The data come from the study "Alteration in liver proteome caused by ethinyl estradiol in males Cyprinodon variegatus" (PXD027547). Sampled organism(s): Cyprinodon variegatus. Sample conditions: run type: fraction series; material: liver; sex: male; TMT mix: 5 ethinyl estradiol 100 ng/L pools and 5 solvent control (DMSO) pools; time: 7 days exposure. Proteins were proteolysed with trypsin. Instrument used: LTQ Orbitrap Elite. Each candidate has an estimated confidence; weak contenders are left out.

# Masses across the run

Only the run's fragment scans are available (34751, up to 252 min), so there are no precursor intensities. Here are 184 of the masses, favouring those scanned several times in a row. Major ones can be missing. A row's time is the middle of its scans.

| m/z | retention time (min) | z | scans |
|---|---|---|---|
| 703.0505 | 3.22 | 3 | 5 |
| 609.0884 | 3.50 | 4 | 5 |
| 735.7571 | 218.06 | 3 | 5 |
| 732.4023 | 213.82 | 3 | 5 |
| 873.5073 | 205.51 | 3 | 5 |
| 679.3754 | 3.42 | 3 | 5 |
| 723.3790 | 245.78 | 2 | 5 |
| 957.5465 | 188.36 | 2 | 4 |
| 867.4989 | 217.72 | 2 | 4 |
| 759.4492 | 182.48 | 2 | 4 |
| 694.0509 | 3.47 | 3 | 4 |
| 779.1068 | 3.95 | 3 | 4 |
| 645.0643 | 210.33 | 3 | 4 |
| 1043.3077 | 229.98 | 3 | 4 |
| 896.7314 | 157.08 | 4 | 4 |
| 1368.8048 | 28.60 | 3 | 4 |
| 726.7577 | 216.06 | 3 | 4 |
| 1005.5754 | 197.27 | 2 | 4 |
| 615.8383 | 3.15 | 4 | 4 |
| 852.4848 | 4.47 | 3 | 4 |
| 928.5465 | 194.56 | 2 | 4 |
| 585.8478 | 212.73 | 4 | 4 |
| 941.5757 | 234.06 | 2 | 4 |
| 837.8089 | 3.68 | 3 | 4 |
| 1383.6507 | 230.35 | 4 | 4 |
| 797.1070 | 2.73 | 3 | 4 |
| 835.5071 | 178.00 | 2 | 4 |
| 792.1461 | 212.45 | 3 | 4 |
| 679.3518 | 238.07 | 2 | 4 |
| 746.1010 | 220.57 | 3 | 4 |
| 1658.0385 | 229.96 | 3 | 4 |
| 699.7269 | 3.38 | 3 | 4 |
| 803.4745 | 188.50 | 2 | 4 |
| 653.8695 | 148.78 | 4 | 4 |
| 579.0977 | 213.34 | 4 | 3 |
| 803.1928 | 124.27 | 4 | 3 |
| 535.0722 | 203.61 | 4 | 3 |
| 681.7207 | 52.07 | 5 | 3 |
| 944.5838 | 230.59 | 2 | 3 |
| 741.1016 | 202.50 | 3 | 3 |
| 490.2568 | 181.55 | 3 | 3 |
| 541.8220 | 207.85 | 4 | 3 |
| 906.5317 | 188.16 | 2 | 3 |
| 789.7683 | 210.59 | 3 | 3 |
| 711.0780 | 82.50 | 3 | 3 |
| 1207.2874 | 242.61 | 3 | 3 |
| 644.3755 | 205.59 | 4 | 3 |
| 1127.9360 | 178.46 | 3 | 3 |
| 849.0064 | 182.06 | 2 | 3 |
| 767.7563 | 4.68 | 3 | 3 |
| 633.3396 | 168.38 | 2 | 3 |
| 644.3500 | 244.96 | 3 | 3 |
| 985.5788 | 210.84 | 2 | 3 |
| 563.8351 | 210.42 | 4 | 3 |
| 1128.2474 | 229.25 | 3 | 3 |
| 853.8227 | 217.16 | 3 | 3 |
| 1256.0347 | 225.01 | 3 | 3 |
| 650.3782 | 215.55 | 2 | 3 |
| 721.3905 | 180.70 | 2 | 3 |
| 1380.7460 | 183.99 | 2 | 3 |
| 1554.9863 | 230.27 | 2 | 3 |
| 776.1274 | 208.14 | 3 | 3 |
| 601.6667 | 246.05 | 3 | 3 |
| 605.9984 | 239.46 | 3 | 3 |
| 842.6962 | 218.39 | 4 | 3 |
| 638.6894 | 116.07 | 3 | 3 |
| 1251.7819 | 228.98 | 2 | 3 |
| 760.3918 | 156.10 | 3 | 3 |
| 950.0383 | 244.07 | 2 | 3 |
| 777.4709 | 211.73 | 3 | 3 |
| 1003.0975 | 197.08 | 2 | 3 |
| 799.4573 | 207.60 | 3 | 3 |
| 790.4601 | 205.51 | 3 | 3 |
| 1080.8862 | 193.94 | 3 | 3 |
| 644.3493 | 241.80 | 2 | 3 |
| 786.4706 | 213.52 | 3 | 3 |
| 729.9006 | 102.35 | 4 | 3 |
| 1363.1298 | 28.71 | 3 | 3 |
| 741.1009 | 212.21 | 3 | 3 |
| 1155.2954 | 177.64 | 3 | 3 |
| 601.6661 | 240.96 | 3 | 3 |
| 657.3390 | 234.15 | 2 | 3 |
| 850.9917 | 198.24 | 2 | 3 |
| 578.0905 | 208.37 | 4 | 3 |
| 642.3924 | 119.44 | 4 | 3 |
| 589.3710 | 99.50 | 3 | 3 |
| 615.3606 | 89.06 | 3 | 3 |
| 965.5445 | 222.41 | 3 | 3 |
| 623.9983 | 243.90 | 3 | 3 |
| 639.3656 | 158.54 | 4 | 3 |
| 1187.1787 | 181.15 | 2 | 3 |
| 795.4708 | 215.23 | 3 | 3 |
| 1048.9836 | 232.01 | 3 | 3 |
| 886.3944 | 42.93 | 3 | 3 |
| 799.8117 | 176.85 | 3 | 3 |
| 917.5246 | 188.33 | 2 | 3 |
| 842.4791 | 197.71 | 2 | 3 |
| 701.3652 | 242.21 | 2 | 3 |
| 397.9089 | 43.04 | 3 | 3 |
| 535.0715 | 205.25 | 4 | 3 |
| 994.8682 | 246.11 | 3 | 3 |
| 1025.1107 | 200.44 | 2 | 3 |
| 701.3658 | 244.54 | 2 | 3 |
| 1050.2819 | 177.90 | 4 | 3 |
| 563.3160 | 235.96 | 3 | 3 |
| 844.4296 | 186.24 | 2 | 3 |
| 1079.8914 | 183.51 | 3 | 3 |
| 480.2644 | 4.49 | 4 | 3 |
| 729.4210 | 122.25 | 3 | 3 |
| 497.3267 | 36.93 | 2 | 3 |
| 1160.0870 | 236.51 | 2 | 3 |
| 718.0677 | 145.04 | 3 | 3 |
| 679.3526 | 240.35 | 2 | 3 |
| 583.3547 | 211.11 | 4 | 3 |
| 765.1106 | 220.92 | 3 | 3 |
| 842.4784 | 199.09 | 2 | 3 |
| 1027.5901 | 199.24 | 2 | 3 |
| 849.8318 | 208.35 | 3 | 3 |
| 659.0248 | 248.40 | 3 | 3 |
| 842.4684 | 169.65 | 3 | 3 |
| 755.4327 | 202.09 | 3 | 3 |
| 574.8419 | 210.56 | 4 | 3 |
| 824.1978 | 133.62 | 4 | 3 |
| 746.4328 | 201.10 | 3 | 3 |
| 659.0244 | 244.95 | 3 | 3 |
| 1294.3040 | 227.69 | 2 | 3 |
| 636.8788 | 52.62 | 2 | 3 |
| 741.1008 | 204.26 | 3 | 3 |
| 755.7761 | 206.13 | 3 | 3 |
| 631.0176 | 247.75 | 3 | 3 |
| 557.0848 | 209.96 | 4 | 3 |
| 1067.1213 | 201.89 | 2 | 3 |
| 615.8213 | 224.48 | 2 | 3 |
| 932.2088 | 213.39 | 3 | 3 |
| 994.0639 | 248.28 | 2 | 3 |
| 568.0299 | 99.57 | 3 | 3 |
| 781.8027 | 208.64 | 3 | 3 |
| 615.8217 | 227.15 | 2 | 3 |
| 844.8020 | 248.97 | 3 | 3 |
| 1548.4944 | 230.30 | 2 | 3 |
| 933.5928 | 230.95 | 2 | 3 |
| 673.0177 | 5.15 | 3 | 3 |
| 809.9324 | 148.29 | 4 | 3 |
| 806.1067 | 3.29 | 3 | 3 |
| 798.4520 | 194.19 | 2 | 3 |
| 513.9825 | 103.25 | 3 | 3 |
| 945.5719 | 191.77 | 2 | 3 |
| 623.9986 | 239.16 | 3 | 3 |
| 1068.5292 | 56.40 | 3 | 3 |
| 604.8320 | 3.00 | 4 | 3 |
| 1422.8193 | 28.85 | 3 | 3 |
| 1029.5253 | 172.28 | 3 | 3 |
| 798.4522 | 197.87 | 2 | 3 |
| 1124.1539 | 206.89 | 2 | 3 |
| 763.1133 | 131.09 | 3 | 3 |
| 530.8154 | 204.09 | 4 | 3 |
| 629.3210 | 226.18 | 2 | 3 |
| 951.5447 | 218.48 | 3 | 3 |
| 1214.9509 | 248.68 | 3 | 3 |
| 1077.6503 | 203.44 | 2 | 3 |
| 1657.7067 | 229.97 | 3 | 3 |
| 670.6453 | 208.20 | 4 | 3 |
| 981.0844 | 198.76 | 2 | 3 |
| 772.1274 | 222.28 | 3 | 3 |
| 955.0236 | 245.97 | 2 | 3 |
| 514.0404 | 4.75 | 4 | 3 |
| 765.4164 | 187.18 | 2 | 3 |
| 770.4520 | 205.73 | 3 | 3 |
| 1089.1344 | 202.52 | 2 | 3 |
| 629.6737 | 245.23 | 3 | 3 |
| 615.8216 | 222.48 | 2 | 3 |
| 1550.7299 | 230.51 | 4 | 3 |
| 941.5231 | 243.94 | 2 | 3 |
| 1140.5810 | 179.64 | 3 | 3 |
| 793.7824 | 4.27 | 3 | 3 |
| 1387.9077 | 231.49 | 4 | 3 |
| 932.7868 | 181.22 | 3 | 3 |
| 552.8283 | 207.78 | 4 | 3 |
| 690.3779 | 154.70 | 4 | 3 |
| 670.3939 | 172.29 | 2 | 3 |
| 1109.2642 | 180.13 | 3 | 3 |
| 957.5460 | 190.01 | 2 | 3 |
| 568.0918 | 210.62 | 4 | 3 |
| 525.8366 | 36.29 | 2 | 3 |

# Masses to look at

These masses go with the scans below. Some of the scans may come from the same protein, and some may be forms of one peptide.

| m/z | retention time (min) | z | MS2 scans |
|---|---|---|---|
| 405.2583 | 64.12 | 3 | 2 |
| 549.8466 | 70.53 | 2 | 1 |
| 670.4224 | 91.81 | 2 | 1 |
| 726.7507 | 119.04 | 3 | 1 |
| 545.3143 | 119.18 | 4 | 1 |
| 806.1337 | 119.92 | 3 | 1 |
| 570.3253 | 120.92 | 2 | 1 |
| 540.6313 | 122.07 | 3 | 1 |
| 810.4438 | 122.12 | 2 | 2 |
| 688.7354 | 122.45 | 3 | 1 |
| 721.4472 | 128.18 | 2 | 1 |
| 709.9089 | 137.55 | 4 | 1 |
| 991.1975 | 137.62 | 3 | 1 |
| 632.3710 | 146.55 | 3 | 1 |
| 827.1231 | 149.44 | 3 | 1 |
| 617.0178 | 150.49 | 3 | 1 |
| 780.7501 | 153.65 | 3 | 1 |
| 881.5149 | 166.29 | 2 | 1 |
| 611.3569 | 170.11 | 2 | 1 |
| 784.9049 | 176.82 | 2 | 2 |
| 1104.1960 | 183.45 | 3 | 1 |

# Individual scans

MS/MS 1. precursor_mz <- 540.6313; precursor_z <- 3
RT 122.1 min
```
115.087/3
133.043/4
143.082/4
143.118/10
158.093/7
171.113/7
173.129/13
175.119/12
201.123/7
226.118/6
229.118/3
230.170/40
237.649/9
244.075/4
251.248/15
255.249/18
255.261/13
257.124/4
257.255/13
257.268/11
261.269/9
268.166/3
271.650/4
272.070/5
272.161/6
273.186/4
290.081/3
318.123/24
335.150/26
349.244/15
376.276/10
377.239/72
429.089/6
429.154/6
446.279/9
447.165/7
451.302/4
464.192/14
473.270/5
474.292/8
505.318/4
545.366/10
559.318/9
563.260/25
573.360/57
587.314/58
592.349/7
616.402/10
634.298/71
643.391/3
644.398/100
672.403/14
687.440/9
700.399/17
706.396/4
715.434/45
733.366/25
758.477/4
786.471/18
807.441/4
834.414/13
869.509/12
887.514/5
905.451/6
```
Peptide call: [TMT6plex]-FPVAAATVAVEC[Carbamidomethyl]R [firm]
Protein: Zona pellucida sperm-binding protein 3 (A0A3Q2E210)
Peak annotations: {"int(AA-CO)": 115.087, "Imm-C(cam)": 133.043, "int(AA)": 143.082, "int(VA-CO)": 143.118, "y1-NH3": 158.093, "int(VA)": 171.113, "int(TV-CO)": 173.129, "y1": 175.119, "int(TV)": 201.123, "int(VE)": 229.118, "whole tag": 230.170, "int(PVA)": 268.166, "int(EC[Carbamidomethyl]-H2O)": 272.070, "int(ATV)": 272.161, "int(EC[Carbamidomethyl])": 290.081, "y2-NH3": 318.123, "y2": 335.150, "a1": 349.244, "b1": 377.239, "y3-NH3": 447.165, "y3": 464.192, "b2": 474.292, "a3": 545.366, "y4": 563.260, "b3": 573.360, "a4": 616.402, "y5": 634.298, "b4": 644.398, "a5": 687.440, "b5": 715.434, "y6": 733.366, "a6": 758.477, "b6": 786.471, "y7": 834.414, "b7-H2O": 869.509, "b7": 887.514, "y8": 905.451}

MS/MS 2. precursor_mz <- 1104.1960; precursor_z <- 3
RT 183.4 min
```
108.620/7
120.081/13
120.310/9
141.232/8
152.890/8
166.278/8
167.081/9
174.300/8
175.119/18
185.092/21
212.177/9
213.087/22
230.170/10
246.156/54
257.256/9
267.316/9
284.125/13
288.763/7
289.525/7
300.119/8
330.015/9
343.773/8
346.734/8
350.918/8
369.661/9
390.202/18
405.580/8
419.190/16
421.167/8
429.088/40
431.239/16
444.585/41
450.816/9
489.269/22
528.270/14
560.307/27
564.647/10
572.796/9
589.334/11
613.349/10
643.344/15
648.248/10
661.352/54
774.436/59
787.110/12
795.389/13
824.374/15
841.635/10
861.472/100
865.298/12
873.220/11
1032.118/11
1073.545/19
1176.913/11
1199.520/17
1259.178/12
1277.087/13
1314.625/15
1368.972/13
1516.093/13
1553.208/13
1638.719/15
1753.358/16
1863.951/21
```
Peptide call: [TMT6plex]-C[Carbamidomethyl]VATLSPDATSTPSYAFINNFGC[Carbamidomethyl]FVDAR [good]
Protein: Zona pellucida sperm-binding protein 3 (A0A3Q2E210)
Peak annotations: {"Imm-F": 120.081, "int(SP-H2O)": 167.081, "y1": 175.119, "int(SP)": 185.092, "int(PD)": 213.087, "whole tag": 230.170, "y2": 246.156, "int(PDA)": 284.125, "int(SPD)": 300.119, "b1": 390.202, "int(PSYA)": 419.190, "b2": 489.269, "b3": 560.307, "b4-H2O": 643.344, "b4": 661.352, "b5": 774.436, "y7": 824.374, "b6": 861.472, "b8": 1073.545, "y10": 1199.520}

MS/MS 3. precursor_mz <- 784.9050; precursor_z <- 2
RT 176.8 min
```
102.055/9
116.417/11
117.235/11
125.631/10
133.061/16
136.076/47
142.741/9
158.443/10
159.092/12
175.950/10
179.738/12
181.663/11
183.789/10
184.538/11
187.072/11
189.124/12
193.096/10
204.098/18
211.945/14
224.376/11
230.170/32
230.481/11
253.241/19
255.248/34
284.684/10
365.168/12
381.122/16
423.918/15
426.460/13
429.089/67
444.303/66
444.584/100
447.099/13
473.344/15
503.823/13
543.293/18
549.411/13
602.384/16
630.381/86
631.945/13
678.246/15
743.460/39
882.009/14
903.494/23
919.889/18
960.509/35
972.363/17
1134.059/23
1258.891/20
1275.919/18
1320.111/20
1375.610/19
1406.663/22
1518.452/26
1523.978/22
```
Peptide call: [TMT6plex]-TLWLC[Carbamidomethyl]GYELAN [firm]
Protein: Glyoxylate reductase/hydroxypyruvate reductase (A0A3Q2GP95)
Peak annotations: {"Imm-E": 102.055, "y1": 133.061, "Imm-Y": 136.076, "Imm-W": 159.092, "y2-NH3": 187.072, "y2": 204.098, "whole tag": 230.170, "int(C[Carbamidomethyl]GY)": 381.122, "b2": 444.303, "a3": 602.384, "b3": 630.381, "b4": 743.460, "b5": 903.494, "b6": 960.509}

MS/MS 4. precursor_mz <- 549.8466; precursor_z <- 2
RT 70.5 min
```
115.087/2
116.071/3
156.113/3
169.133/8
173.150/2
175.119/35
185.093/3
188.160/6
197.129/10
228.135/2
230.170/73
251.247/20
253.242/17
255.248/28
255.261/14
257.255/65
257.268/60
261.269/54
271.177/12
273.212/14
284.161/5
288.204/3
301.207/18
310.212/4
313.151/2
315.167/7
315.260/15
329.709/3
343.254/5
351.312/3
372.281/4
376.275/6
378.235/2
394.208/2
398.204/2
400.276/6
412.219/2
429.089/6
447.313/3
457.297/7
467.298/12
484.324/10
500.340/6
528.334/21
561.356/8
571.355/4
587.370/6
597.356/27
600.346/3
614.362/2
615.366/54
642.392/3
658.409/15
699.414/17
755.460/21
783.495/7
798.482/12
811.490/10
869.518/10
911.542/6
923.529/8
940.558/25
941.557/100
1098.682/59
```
Peptide call: [TMT6plex]-AVGASPVIR [firm]
Protein: Zona pellucida sperm-binding protein 3 (A0A3Q2E210)
Peak annotations: {"y1": 175.119, "int(VGA)": 228.135, "whole tag": 230.170, "y2-NH3": 271.177, "a1": 273.212, "int(SPV)": 284.161, "y2": 288.204, "b1": 301.207, "int(PVI)": 310.212, "int(GASP)": 313.151, "int(VGAS)": 315.167, "a2": 372.281, "b2": 400.276, "b3": 457.297, "y4-NH3": 467.298, "y4": 484.324, "a4": 500.340, "b4": 528.334, "y5": 571.355, "a5": 587.370, "b5-H2O": 597.356, "b5": 615.366, "y6": 642.392, "y7": 699.414, "a7": 783.495, "y8": 798.482, "b7": 811.490, "prec": 1098.682}

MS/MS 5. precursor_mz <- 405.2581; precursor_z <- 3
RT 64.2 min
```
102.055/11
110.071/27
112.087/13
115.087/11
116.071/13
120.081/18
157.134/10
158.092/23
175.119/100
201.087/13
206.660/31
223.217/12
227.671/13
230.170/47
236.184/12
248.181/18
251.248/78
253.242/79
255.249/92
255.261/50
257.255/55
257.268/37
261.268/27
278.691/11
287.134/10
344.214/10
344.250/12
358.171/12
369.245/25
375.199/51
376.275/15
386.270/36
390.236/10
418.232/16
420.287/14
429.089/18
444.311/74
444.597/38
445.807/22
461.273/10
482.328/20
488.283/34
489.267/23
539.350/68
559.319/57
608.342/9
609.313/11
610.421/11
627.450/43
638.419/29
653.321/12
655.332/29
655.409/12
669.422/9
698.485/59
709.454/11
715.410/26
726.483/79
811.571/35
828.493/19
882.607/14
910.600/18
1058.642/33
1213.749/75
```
Peptide call: [TMT6plex]-RIGVAIAER [firm]
Protein: Glyoxylate reductase/hydroxypyruvate reductase (A0A3Q2GP95)
Peak annotations: {"Imm-E": 102.055, "Imm-R-NH3": 112.087, "y1-NH3": 158.092, "y1": 175.119, "whole tag": 230.170, "b3++": 278.691, "y2-NH3": 287.134, "y3-NH3": 358.171, "y3": 375.199, "b1": 386.270, "b6++": 420.287, "b2-NH3": 482.328, "y4": 488.283, "b3-NH3": 539.350, "y5": 559.319, "b4-NH3": 638.419, "a5": 698.485, "b5-NH3": 709.454, "y7": 715.410, "b5": 726.483, "y8": 828.493, "a7": 882.607, "b7": 910.600}

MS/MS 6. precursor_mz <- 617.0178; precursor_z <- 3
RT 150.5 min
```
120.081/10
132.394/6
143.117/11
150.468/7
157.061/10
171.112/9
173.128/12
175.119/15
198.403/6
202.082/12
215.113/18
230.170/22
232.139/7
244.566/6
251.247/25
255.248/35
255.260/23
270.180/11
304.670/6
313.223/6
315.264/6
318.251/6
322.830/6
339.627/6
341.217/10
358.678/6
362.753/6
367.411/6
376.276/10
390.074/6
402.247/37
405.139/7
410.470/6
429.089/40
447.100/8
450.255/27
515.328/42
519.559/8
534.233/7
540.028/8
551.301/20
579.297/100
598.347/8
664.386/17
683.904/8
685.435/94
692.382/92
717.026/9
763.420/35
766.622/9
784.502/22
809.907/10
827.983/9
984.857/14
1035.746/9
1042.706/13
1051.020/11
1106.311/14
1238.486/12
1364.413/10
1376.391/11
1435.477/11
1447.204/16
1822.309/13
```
Peptide call: [TMT6plex]-GYELANSTVGILGLGR [firm]
Protein: Glyoxylate reductase/hydroxypyruvate reductase (A0A3Q2GP95)
Peak annotations: {"int(GI-CO)": 143.117, "int(GI)": 171.112, "y1": 175.119, "int(NS)": 202.082, "y2-NH3": 215.113, "whole tag": 230.170, "y2": 232.139, "int(VGI)": 270.180, "int(GILG)": 341.217, "y4": 402.247, "b2": 450.255, "y5": 515.328, "a3": 551.301, "b3": 579.297, "a4": 664.386, "y7": 685.435, "b4": 692.382, "b5": 763.420, "y8": 784.502}

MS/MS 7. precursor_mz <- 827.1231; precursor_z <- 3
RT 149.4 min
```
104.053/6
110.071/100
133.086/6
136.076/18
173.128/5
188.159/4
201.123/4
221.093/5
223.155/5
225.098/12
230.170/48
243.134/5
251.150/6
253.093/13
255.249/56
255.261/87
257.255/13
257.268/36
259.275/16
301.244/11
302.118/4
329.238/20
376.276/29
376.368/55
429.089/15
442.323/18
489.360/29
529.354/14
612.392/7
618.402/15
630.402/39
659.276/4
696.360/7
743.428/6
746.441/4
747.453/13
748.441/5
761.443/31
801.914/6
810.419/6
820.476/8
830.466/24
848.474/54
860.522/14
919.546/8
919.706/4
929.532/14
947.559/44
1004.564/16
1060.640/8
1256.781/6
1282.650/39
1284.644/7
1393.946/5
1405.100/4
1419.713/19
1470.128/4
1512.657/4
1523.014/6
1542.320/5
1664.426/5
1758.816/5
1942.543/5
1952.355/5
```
Peptide call: [TMT6plex]-VLSTMSVGYDHLSLEELK[TMT6plex] [firm]
Protein: Glyoxylate reductase/hydroxypyruvate reductase (A0A3Q2GP95)
Peak annotations: {"Imm-M": 104.053, "Imm-H": 110.071, "Imm-Y": 136.076, "int(LS-CO)": 173.128, "int(LS)": 201.123, "int(GY)": 221.093, "int(HL-CO)": 223.155, "int(DH-CO)": 225.098, "whole tag": 230.170, "int(LE)": 243.134, "int(HL)": 251.150, "int(DH)": 253.093, "a1": 301.244, "b1": 329.238, "y1": 376.276, "b2": 442.323, "y2": 489.360, "b3": 529.354, "b4-H2O": 612.392, "y3": 618.402, "b4": 630.402, "b5-H2O": 743.428, "b5": 761.443, "b13++": 810.419, "a6": 820.476, "b6-H2O": 830.466, "b6": 848.474, "y5": 860.522, "b7-H2O": 929.532, "b8": 1004.564, "y7": 1060.640, "b10": 1282.650, "b11": 1419.713}

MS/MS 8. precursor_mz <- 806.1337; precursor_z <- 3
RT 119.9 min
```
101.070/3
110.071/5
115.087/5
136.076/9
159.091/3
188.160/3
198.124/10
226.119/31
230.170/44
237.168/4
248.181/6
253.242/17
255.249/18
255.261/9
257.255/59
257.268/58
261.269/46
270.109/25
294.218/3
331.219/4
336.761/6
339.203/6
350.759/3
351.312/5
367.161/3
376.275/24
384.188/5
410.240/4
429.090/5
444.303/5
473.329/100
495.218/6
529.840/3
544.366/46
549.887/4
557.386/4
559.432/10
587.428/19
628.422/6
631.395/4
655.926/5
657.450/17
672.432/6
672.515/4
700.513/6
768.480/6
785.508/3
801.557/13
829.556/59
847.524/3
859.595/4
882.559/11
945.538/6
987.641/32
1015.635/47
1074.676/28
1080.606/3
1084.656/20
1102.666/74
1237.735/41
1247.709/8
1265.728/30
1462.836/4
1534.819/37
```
Peptide call: [TMT6plex]-K[TMT6plex]IEWSYPGDPQIAPK[TMT6plex] [firm]
Protein: Zona pellucida sperm-binding protein 3 (A0A3Q2E210)
Peak annotations: {"Imm-Q": 101.070, "Imm-Y": 136.076, "Imm-W": 159.091, "int(PQ-CO)": 198.124, "int(PQ)": 226.119, "whole tag": 230.170, "y2++": 237.168, "int(PGD)": 270.109, "b1++": 294.218, "int(PQI)": 339.203, "b2++": 350.759, "int(PGDP)": 367.161, "y1": 376.275, "int(PQIA)": 410.240, "y2": 473.329, "int(PGDPQ)": 495.218, "y3": 544.366, "a1": 559.432, "b1": 587.428, "y4": 657.450, "a2": 672.515, "b2": 700.513, "y5-NH3": 768.480, "y5": 785.508, "a3": 801.557, "b3": 829.556, "y6": 882.559, "a4": 987.641, "b4": 1015.635, "a5": 1074.676, "b5-H2O": 1084.656, "b5": 1102.666, "a6": 1237.735, "b6-H2O": 1247.709, "b6": 1265.728, "b9": 1534.819}

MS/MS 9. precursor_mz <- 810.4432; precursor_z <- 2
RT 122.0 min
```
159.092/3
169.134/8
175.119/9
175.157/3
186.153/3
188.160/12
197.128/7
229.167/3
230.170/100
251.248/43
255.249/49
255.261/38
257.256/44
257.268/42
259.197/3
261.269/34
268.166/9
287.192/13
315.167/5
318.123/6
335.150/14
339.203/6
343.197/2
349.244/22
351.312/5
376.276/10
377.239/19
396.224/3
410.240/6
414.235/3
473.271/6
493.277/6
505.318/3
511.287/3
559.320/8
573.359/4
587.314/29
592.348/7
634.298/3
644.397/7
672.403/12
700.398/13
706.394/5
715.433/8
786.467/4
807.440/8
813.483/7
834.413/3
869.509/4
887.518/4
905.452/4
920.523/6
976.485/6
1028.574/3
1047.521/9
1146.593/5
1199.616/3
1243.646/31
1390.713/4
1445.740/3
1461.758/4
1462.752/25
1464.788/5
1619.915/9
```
The same neutral mass as scan 1, in a different charge state and at about the same time. Shared peaks include scan 1's b5, b6, b7, y1, y2, y5, y7 and y8.
Peptide call: [TMT6plex]-FPVAAATVAVEC[Carbamidomethyl]R [firm]
Protein: Zona pellucida sperm-binding protein 3 (A0A3Q2E210)
Peak annotations: {"y1": 175.119, "whole tag": 230.170, "int(PVA)": 268.166, "int(AAAT)": 315.167, "y2-NH3": 318.123, "y2": 335.150, "int(PVAA)": 339.203, "int(AATV)": 343.197, "a1": 349.244, "b1": 377.239, "int(PVAAA)": 410.240, "int(PVAAAT)": 511.287, "b3": 573.359, "y5": 634.298, "b4": 644.397, "b5": 715.433, "b6": 786.467, "y7": 834.413, "b7-H2O": 869.509, "b7": 887.518, "y8": 905.452, "y9": 976.485, "y10": 1047.521, "y11": 1146.593, "y12": 1243.646}
Looks chimeric with: [TMT6plex]-GWNILTNSEK[TMT6plex] (2+), giving y1 376.276, b2 473.271, y2 505.318, b3 587.314, y3 592.348, b4 700.398, y4 706.394, y5 807.440, b5 813.483, y6 920.523, b7 1028.574

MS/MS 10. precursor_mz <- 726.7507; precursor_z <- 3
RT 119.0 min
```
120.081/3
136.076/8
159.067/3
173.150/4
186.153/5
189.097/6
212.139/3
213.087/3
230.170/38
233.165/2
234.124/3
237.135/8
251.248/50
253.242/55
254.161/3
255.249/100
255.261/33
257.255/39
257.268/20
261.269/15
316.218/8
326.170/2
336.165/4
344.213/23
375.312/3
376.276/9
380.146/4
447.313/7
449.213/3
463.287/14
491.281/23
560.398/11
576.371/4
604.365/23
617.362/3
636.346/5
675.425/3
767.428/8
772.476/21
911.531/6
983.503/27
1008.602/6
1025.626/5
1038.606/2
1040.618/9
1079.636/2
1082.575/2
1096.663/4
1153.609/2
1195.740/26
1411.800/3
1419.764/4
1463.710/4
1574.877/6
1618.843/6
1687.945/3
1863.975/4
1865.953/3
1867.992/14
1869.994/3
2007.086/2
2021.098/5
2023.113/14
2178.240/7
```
Peptide call: [TMT6plex]-NFIYTDVAPRPDLAK[TMT6plex] [firm]
Protein: Glyoxylate reductase/hydroxypyruvate reductase (A0A3Q2GP95)
Peak annotations: {"Imm-F": 120.081, "Imm-Y": 136.076, "whole tag": 230.170, "a1": 316.218, "int(PDL)": 326.170, "b1": 344.213, "y1": 376.276, "int(YTD)": 380.146, "y2": 447.313, "a2": 463.287, "b2": 491.281, "y3": 560.398, "a3": 576.371, "b3": 604.365, "y4": 675.425, "b4": 767.428, "y5": 772.476, "b6": 983.503, "y7-NH3": 1008.602, "y7": 1025.626, "y8-NH3": 1079.636, "b7": 1082.575, "y8": 1096.663, "b8": 1153.609, "y9": 1195.740, "y11": 1411.800, "y12": 1574.877, "b12": 1618.843, "y13": 1687.945, "prec": 2178.240}

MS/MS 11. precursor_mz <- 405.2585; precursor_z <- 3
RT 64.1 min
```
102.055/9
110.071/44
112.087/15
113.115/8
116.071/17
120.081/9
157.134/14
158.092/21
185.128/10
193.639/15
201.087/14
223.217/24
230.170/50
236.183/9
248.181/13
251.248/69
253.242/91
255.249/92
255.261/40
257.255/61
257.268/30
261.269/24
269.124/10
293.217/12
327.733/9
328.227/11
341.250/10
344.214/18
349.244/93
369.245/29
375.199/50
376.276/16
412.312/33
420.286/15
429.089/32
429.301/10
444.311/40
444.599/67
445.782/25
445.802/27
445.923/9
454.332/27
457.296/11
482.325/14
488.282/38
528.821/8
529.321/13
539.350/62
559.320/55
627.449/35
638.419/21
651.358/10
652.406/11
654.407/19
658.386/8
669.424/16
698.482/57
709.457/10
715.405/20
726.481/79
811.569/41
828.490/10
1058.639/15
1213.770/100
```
The same precursor as scan 5 and at about the same time. The peaks in common include that scan's b5, b6++, y3, y4, y5, y7 and y8.
Peptide call: [TMT6plex]-RIGVAIAER [firm]
Protein: Glyoxylate reductase/hydroxypyruvate reductase (A0A3Q2GP95)
Peak annotations: {"Imm-E": 102.055, "Imm-R-NH3": 112.087, "y1-NH3": 158.092, "b1++": 193.639, "whole tag": 230.170, "b4++": 328.227, "y3": 375.199, "b6++": 420.286, "b2-NH3": 482.325, "y4": 488.282, "b3-NH3": 539.350, "y5": 559.320, "b4-NH3": 638.419, "y6": 658.386, "a5": 698.482, "b5-NH3": 709.457, "y7": 715.405, "b5": 726.481, "y8": 828.490}

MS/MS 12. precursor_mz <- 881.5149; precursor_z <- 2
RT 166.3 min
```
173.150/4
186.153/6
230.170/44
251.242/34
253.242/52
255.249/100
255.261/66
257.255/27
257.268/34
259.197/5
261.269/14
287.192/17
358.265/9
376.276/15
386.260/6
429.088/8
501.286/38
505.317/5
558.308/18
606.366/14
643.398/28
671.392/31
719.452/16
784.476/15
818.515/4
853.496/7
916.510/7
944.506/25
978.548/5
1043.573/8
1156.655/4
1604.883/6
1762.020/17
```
Peptide call: [TMT6plex]-GVDGLLC[Carbamidomethyl]VLTEK[TMT6plex] [firm]
Protein: Glyoxylate reductase/hydroxypyruvate reductase (A0A3Q2GP95)
Peak annotations: {"whole tag": 230.170, "a1": 259.197, "b1": 287.192, "a2": 358.265, "y1": 376.276, "b2": 386.260, "b3": 501.286, "y2": 505.317, "b4": 558.308, "y3": 606.366, "a5": 643.398, "b5": 671.392, "y4": 719.452, "b6": 784.476, "y5": 818.515, "a7": 916.510, "b7": 944.506, "y6": 978.548, "b8": 1043.573, "b9": 1156.655, "prec": 1762.020}

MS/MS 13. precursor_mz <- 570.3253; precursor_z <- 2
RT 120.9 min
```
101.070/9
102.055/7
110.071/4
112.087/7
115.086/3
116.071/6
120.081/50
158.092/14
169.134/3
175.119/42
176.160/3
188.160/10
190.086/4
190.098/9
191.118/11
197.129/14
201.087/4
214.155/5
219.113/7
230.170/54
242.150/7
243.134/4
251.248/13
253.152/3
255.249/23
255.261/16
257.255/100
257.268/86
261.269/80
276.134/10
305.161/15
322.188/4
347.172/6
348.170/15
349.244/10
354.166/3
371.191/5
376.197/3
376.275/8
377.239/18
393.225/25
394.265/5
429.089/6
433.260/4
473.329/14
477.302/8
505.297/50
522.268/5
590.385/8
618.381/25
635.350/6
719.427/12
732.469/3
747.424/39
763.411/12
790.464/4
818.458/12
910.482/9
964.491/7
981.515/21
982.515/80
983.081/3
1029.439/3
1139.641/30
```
Peptide call: [TMT6plex]-FQLEAFR [firm]
Protein: Zona pellucida sperm-binding protein 3 (A0A3Q2E210)
Peak annotations: {"Imm-Q": 101.070, "Imm-E": 102.055, "Imm-R-NH3": 112.087, "Imm-F": 120.081, "y1-NH3": 158.092, "y1": 175.119, "whole tag": 230.170, "y2-NH3": 305.161, "y2": 322.188, "a1": 349.244, "int(QLE)": 371.191, "y3-NH3": 376.197, "b1": 377.239, "y3": 393.225, "a2": 477.302, "b2": 505.297, "y4": 522.268, "a3": 590.385, "b3": 618.381, "y5": 635.350, "a4": 719.427, "b4": 747.424, "y6": 763.411, "a5": 790.464, "b5": 818.458, "prec": 1139.641}

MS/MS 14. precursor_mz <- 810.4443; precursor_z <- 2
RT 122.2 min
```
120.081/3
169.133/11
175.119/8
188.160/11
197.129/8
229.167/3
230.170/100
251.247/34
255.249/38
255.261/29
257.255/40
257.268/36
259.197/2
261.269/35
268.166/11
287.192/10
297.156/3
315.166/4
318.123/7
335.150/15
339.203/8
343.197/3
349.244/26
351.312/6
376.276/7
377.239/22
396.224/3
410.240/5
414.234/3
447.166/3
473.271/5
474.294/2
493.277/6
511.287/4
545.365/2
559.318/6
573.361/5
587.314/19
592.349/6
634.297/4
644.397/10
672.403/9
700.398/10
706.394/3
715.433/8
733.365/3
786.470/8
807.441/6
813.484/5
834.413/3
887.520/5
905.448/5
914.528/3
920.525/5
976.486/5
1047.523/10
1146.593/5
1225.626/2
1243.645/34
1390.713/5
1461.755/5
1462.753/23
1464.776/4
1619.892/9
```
The same neutral mass as scan 1, at another charge and at about the same time. The peaks in common include that scan's b6, b7, y1, y2, y5, y6, y7 and y8.
Peptide call: [TMT6plex]-FPVAAATVAVEC[Carbamidomethyl]R [firm]
Protein: Zona pellucida sperm-binding protein 3 (A0A3Q2E210)
Peak annotations: {"Imm-F": 120.081, "y1": 175.119, "whole tag": 230.170, "int(PVA)": 268.166, "int(AAAT)": 315.166, "y2-NH3": 318.123, "y2": 335.150, "int(PVAA)": 339.203, "int(AATV)": 343.197, "a1": 349.244, "b1": 377.239, "int(PVAAA)": 410.240, "y3-NH3": 447.166, "b2": 474.294, "int(PVAAAT)": 511.287, "a3": 545.365, "b3": 573.361, "y5": 634.297, "b4": 644.397, "b5": 715.433, "y6": 733.365, "b6": 786.470, "y7": 834.413, "b7": 887.520, "y8": 905.448, "y9": 976.486, "y10": 1047.523, "y11": 1146.593, "y12-H2O": 1225.626, "y12": 1243.645}
Looks chimeric with: [TMT6plex]-GWNILTNSEK[TMT6plex] (2+), giving y1 376.276, b2 473.271, b3 587.314, y3 592.349, b4 700.398, y4 706.394, y5 807.441, b5 813.484, b6 914.528, y6 920.525

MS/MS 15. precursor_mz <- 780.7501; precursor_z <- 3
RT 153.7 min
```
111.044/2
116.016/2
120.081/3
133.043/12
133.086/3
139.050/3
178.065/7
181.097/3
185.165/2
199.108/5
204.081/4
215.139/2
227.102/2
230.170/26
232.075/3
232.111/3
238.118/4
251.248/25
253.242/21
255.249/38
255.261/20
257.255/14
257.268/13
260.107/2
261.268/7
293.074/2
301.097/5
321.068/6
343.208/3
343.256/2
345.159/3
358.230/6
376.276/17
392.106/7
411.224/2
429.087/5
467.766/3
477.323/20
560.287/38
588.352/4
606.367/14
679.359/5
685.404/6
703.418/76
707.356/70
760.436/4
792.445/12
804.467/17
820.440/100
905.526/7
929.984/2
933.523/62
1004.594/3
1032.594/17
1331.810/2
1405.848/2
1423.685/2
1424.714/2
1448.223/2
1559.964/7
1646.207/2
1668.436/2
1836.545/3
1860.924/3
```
Peptide call: [TMT6plex]-QSDFLLVC[Carbamidomethyl]C[Carbamidomethyl]ALTPETK[TMT6plex] [firm]
Protein: Glyoxylate reductase/hydroxypyruvate reductase (A0A3Q2GP95)
Peak annotations: {"Imm-F": 120.081, "Imm-C(cam)": 133.043, "int(TP-H2O)": 181.097, "int(TP)": 199.108, "int(C[Carbamidomethyl]A-CO)": 204.081, "int(LT)": 215.139, "int(PE)": 227.102, "whole tag": 230.170, "int(C[Carbamidomethyl]A)": 232.075, "int(VC[Carbamidomethyl]-CO)": 232.111, "int(VC[Carbamidomethyl])": 260.107, "int(C[Carbamidomethyl]C[Carbamidomethyl]-CO)": 293.074, "int(C[Carbamidomethyl]C[Carbamidomethyl])": 321.068, "y4-H2O++": 343.208, "int(C[Carbamidomethyl]AL)": 345.159, "b1": 358.230, "y1": 376.276, "int(C[Carbamidomethyl]C[Carbamidomethyl]A)": 392.106, "y2": 477.323, "b3": 560.287, "y3-H2O": 588.352, "y3": 606.367, "a4": 679.359, "y4-H2O": 685.404, "y4": 703.418, "b4": 707.356, "a5": 792.445, "y5": 804.467, "b5": 820.440, "a6": 905.526, "b6": 933.523, "a7": 1004.594, "b7": 1032.594, "b10": 1423.685}

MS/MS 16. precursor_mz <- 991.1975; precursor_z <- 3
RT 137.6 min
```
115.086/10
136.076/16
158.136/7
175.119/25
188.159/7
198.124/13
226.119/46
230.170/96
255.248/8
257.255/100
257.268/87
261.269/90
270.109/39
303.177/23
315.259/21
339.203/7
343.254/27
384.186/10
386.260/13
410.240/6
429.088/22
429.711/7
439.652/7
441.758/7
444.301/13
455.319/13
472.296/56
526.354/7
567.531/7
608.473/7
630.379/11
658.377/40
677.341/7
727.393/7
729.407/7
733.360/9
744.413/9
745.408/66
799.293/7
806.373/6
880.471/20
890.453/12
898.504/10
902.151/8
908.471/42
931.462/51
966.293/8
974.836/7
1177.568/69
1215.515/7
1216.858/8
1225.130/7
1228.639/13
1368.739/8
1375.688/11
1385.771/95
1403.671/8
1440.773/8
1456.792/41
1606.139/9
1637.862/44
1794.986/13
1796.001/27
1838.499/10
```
Peptide call: [TMT6plex]-IEWSYPGDPQIAPK[TMT6plex]PTGPFEQR [firm]
Protein: Zona pellucida sperm-binding protein 3 (A0A3Q2E210)
Peak annotations: {"Imm-Y": 136.076, "y1": 175.119, "int(PQ-CO)": 198.124, "int(PQ)": 226.119, "whole tag": 230.170, "int(PGD)": 270.109, "y2": 303.177, "a1": 315.259, "int(PQI)": 339.203, "b1": 343.254, "int(PQIA)": 410.240, "a2": 444.301, "int(PK[TMT6plex])": 455.319, "b2": 472.296, "int(APK[TMT6plex])": 526.354, "a3": 630.379, "b3": 658.377, "b4-H2O": 727.393, "y6": 733.360, "b4": 745.408, "a5": 880.471, "b5-H2O": 890.453, "b5": 908.471, "y8": 931.462, "b8": 1177.568, "y10-NH3": 1368.739, "y10": 1385.771, "y14": 1794.986, "y14 iso1": 1796.001}

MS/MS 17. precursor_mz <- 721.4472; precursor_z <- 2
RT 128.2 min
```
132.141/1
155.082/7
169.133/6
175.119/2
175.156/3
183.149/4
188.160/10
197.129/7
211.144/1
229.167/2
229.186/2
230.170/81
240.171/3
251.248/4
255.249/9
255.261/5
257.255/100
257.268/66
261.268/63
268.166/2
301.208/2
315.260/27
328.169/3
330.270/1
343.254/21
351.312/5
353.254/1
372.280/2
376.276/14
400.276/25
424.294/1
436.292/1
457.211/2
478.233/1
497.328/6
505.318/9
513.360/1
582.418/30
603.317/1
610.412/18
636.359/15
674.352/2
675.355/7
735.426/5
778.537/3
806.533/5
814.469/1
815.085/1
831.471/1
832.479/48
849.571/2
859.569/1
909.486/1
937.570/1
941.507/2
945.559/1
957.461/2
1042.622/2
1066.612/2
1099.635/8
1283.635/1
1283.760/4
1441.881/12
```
Peptide call: [TMT6plex]-IGPIPVMEK[TMT6plex] [firm]
Protein: Zona pellucida sperm-binding protein 3 (A0A3Q2E210)
Peak annotations: {"whole tag": 230.170, "int(GPI)": 268.166, "a1": 315.260, "int(PVM)": 328.169, "b1": 343.254, "a2": 372.280, "y1": 376.276, "b2": 400.276, "int(PVME)": 457.211, "b3": 497.328, "y2": 505.318, "a4": 582.418, "b4": 610.412, "y3": 636.359, "y4": 735.426, "a6": 778.537, "b6": 806.533, "y5-H2O": 814.469, "y5": 832.479, "b7": 937.570, "y6": 945.559, "y7": 1042.622, "b8": 1066.612, "y8": 1099.635, "prec": 1441.881}

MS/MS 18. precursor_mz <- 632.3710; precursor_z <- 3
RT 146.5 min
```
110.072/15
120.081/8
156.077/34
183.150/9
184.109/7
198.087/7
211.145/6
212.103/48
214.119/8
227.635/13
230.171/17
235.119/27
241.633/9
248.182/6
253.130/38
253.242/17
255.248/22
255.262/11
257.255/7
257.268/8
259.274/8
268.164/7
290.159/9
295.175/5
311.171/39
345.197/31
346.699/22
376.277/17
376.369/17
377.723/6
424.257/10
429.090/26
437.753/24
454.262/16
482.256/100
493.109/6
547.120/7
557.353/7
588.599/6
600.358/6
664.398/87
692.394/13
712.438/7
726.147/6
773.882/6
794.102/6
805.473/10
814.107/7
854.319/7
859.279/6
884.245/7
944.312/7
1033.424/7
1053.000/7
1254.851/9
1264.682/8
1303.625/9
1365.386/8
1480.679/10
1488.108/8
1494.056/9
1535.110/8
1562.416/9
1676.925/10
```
Peptide call: [TMT6plex]-DHPLLSLPNVLITPH [firm]
Protein: Glyoxylate reductase/hydroxypyruvate reductase (A0A3Q2GC57)
Peak annotations: {"Imm-H": 110.072, "y1": 156.077, "whole tag": 230.171, "y2-H2O": 235.119, "b2++": 241.633, "y2": 253.130, "b3++": 290.159, "int(PNV)": 311.171, "b1": 345.197, "b4++": 346.699, "int(LPNV)": 424.257, "b6-H2O++": 437.753, "a2": 454.262, "b2": 482.256, "a4": 664.398, "b4": 692.394, "b5": 805.473}

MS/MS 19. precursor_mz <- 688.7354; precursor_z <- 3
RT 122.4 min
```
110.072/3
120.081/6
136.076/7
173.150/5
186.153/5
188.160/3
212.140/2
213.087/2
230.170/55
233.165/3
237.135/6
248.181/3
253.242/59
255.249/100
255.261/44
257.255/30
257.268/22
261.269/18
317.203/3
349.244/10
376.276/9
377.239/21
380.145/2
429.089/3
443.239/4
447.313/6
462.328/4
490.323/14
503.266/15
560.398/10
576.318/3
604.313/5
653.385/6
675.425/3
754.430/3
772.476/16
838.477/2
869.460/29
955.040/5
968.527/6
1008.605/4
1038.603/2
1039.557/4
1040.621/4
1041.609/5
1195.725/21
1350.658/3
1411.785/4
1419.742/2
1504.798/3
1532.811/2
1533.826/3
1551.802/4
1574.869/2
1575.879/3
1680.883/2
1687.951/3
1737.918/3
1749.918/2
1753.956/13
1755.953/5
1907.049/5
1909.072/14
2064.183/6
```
Against scan 10, the neutral mass is about 114.05 Da lighter. Recurring here: scan 10's y1, y2, y3, y4, y5, y9, y12 and y13. Moved by the same mass: that scan's b2 to 377.239 (b1 here), b3 to 490.323 (b2 here), b4 to 653.385 (b3 here), b6 to 869.460 (b5 here), b7 to 968.527 (b6 here).
Peptide call: [TMT6plex]-FIYTDVAPRPDLAK[TMT6plex] [firm]
Protein: Glyoxylate reductase/hydroxypyruvate reductase (A0A3Q2GP95)
Peak annotations: {"Imm-F": 120.081, "Imm-Y": 136.076, "whole tag": 230.170, "a1": 349.244, "y1": 376.276, "b1": 377.239, "int(YTD)": 380.145, "y2": 447.313, "a2": 462.328, "b2": 490.323, "y3": 560.398, "b3": 653.385, "y4": 675.425, "b4": 754.430, "y5": 772.476, "b5": 869.460, "b6": 968.527, "y7-NH3": 1008.605, "b7": 1039.557, "y9": 1195.725, "b11": 1504.798, "y12": 1574.869, "y12 iso1": 1575.879, "y13": 1687.951, "prec": 2064.183}

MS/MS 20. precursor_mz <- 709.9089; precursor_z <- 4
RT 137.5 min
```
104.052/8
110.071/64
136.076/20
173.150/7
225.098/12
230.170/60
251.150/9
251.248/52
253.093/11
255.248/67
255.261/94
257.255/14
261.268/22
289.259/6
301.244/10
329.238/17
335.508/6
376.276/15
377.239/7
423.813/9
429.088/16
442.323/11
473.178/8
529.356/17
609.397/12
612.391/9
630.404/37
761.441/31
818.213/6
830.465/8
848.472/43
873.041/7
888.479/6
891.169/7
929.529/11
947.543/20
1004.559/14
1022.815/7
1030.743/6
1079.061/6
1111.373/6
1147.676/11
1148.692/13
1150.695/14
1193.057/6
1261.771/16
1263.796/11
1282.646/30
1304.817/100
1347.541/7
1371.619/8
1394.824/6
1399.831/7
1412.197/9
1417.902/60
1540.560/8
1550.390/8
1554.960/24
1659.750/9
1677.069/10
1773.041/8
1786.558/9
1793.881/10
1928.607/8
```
Against scan 7, this peptide measures about 357.26 Da heavier. Shared peaks include that scan's b2, b3, b4, b5, b6, b8, b10 and y1. Shifted by that mass: scan 7's y7 to 1417.902 (y8 here).
Peptide call: [TMT6plex]-VLSTMSVGYDHLSLEELK[TMT6plex]K[TMT6plex] [firm]
Protein: Glyoxylate reductase/hydroxypyruvate reductase (A0A3Q2GP95)
Peak annotations: {"Imm-M": 104.052, "Imm-H": 110.071, "Imm-Y": 136.076, "int(DH-CO)": 225.098, "whole tag": 230.170, "int(HL)": 251.150, "int(DH)": 253.093, "a1": 301.244, "b1": 329.238, "y1": 376.276, "y3++": 423.813, "b2": 442.323, "int(GYDH)": 473.178, "b3": 529.356, "y6++": 609.397, "b4-H2O": 612.391, "b4": 630.404, "b5": 761.441, "b6-H2O": 830.465, "b6": 848.472, "b7-H2O": 929.529, "b7": 947.543, "b8": 1004.559, "b10": 1282.646, "y7": 1304.817, "y8": 1417.902, "y9": 1554.960}

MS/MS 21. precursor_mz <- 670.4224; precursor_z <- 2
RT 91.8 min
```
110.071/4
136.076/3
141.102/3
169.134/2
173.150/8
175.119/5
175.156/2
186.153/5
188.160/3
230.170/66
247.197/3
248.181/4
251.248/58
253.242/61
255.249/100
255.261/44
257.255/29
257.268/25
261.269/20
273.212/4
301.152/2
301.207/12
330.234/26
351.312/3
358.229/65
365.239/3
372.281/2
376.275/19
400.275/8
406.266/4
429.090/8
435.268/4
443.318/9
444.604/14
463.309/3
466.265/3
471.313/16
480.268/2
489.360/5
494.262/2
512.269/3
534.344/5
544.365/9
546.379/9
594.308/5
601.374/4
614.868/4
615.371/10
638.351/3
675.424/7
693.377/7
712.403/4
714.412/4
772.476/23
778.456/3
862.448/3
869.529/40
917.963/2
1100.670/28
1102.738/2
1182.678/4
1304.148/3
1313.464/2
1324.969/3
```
Peptide call: [TMT6plex]-QIPPEGLK[TMT6plex] [firm]
Protein: Glyoxylate reductase/hydroxypyruvate reductase (A0A3Q2GP95)
Peak annotations: {"whole tag": 230.170, "a1": 330.234, "b1": 358.229, "y1": 376.275, "y6++": 435.268, "a2": 443.318, "b2": 471.313, "y2": 489.360, "int(PPEGL)": 494.262, "y3": 546.379, "y4": 675.424, "y5": 772.476, "y6": 869.529}

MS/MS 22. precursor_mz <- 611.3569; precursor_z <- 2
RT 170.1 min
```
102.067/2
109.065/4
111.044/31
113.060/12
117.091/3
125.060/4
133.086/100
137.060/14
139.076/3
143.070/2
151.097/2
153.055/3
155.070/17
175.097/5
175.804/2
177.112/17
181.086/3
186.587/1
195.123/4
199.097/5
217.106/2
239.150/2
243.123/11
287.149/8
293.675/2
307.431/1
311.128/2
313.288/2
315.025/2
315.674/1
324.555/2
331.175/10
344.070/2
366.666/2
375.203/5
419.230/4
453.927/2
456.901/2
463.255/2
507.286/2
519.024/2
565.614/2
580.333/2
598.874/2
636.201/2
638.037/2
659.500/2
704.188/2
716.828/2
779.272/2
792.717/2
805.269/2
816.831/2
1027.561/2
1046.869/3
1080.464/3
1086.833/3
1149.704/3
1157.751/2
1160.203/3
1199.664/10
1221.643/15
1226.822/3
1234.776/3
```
Peptide call: no confident match

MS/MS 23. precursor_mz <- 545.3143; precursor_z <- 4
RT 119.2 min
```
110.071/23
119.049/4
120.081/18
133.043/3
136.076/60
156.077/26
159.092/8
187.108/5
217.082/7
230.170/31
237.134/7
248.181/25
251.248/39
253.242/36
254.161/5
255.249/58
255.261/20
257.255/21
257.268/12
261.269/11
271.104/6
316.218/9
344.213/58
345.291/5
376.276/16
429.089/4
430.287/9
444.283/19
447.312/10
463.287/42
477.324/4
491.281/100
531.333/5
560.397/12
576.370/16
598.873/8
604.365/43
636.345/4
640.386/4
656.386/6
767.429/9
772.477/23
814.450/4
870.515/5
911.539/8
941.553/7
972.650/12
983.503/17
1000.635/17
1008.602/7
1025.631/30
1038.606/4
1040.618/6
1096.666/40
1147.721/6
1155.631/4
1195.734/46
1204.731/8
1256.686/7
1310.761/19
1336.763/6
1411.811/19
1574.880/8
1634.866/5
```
Same neutral mass as scan 10, at another charge and at about the same time. Recurring here: scan 10's y2, y3, y5, y7, y8, y9, y11 and y12.
Peptide call: [TMT6plex]-NFIYTDVAPRPDLAK[TMT6plex] [firm]
Protein: Glyoxylate reductase/hydroxypyruvate reductase (A0A3Q2GP95)
Peak annotations: {"Imm-F": 120.081, "Imm-Y": 136.076, "int(TD)": 217.082, "whole tag": 230.170, "int(PR)": 254.161, "a1": 316.218, "b1": 344.213, "y1": 376.276, "y2-NH3": 430.287, "y2": 447.312, "a2": 463.287, "b2": 491.281, "y3": 560.397, "a3": 576.370, "b3": 604.365, "b4": 767.429, "y5": 772.477, "b6": 983.503, "y7-NH3": 1008.602, "y7": 1025.631, "y8": 1096.666, "y9": 1195.734, "y10": 1310.761, "y11": 1411.811, "y12": 1574.880}

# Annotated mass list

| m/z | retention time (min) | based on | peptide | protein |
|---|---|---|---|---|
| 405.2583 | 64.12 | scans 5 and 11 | [TMT6plex]-RIGVAIAER | Glyoxylate reductase/hydroxypyruvate reductase (A0A3Q2GP95) |
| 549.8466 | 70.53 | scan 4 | [TMT6plex]-AVGASPVIR | Zona pellucida sperm-binding protein 3 (A0A3Q2E210) |
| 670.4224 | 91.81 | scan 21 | [TMT6plex]-QIPPEGLK[TMT6plex] | Glyoxylate reductase/hydroxypyruvate reductase (A0A3Q2GP95) |
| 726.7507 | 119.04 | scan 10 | [TMT6plex]-NFIYTDVAPRPDLAK[TMT6plex] | Glyoxylate reductase/hydroxypyruvate reductase (A0A3Q2GP95) |
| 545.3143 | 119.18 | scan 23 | [TMT6plex]-NFIYTDVAPRPDLAK[TMT6plex] | Glyoxylate reductase/hydroxypyruvate reductase (A0A3Q2GP95) |
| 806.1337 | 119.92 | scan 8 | [TMT6plex]-K[TMT6plex]IEWSYPGDPQIAPK[TMT6plex] | Zona pellucida sperm-binding protein 3 (A0A3Q2E210) |
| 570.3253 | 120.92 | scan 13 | [TMT6plex]-FQLEAFR | Zona pellucida sperm-binding protein 3 (A0A3Q2E210) |
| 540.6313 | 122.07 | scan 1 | [TMT6plex]-FPVAAATVAVEC[Carbamidomethyl]R | Zona pellucida sperm-binding protein 3 (A0A3Q2E210) |
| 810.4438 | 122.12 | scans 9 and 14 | [TMT6plex]-FPVAAATVAVEC[Carbamidomethyl]R | Zona pellucida sperm-binding protein 3 (A0A3Q2E210) |
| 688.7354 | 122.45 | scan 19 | [TMT6plex]-FIYTDVAPRPDLAK[TMT6plex] | Glyoxylate reductase/hydroxypyruvate reductase (A0A3Q2GP95) |
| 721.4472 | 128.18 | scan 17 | [TMT6plex]-IGPIPVMEK[TMT6plex] | Zona pellucida sperm-binding protein 3 (A0A3Q2E210) |
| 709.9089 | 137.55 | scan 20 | [TMT6plex]-VLSTMSVGYDHLSLEELK[TMT6plex]K[TMT6plex] | Glyoxylate reductase/hydroxypyruvate reductase (A0A3Q2GP95) |
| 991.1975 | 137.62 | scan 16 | [TMT6plex]-IEWSYPGDPQIAPK[TMT6plex]PTGPFEQR | Zona pellucida sperm-binding protein 3 (A0A3Q2E210) |
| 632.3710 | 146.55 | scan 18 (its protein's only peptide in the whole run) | [TMT6plex]-DHPLLSLPNVLITPH | Glyoxylate reductase/hydroxypyruvate reductase (A0A3Q2GC57) (rests on one peptide) |
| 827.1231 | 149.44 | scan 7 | [TMT6plex]-VLSTMSVGYDHLSLEELK[TMT6plex] | Glyoxylate reductase/hydroxypyruvate reductase (A0A3Q2GP95) |
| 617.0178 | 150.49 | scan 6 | [TMT6plex]-GYELANSTVGILGLGR | Glyoxylate reductase/hydroxypyruvate reductase (A0A3Q2GP95) |
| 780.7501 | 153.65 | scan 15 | [TMT6plex]-QSDFLLVC[Carbamidomethyl]C[Carbamidomethyl]ALTPETK[TMT6plex] | Glyoxylate reductase/hydroxypyruvate reductase (A0A3Q2GP95) |
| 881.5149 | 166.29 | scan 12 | [TMT6plex]-GVDGLLC[Carbamidomethyl]VLTEK[TMT6plex] | Glyoxylate reductase/hydroxypyruvate reductase (A0A3Q2GP95) |
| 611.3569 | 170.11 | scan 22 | unknown | - |
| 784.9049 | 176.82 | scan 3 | [TMT6plex]-TLWLC[Carbamidomethyl]GYELAN | Glyoxylate reductase/hydroxypyruvate reductase (A0A3Q2GP95) |
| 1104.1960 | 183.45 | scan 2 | [TMT6plex]-C[Carbamidomethyl]VATLSPDATSTPSYAFINNFGC[Carbamidomethyl]FVDAR | Zona pellucida sperm-binding protein 3 (A0A3Q2E210) |

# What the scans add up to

- Scans 1, 2, 4, 8, 9, 13, 14, 16 and 17: 7 peptides of Zona pellucida sperm-binding protein 3 (A0A3Q2E210). These scans cover residues 44-79, 152-160, 247-274, 293-299 and 411-419 of its 421 residues.
- Scans 3, 5, 6, 7, 10, 11, 12, 15, 19, 20, 21 and 23: 10 peptides of Glyoxylate reductase/hydroxypyruvate reductase (A0A3Q2GP95). These scans cover residues 43-50, 81-92, 107-125, 173-201, 209-223 and 238-253 of its 358 residues.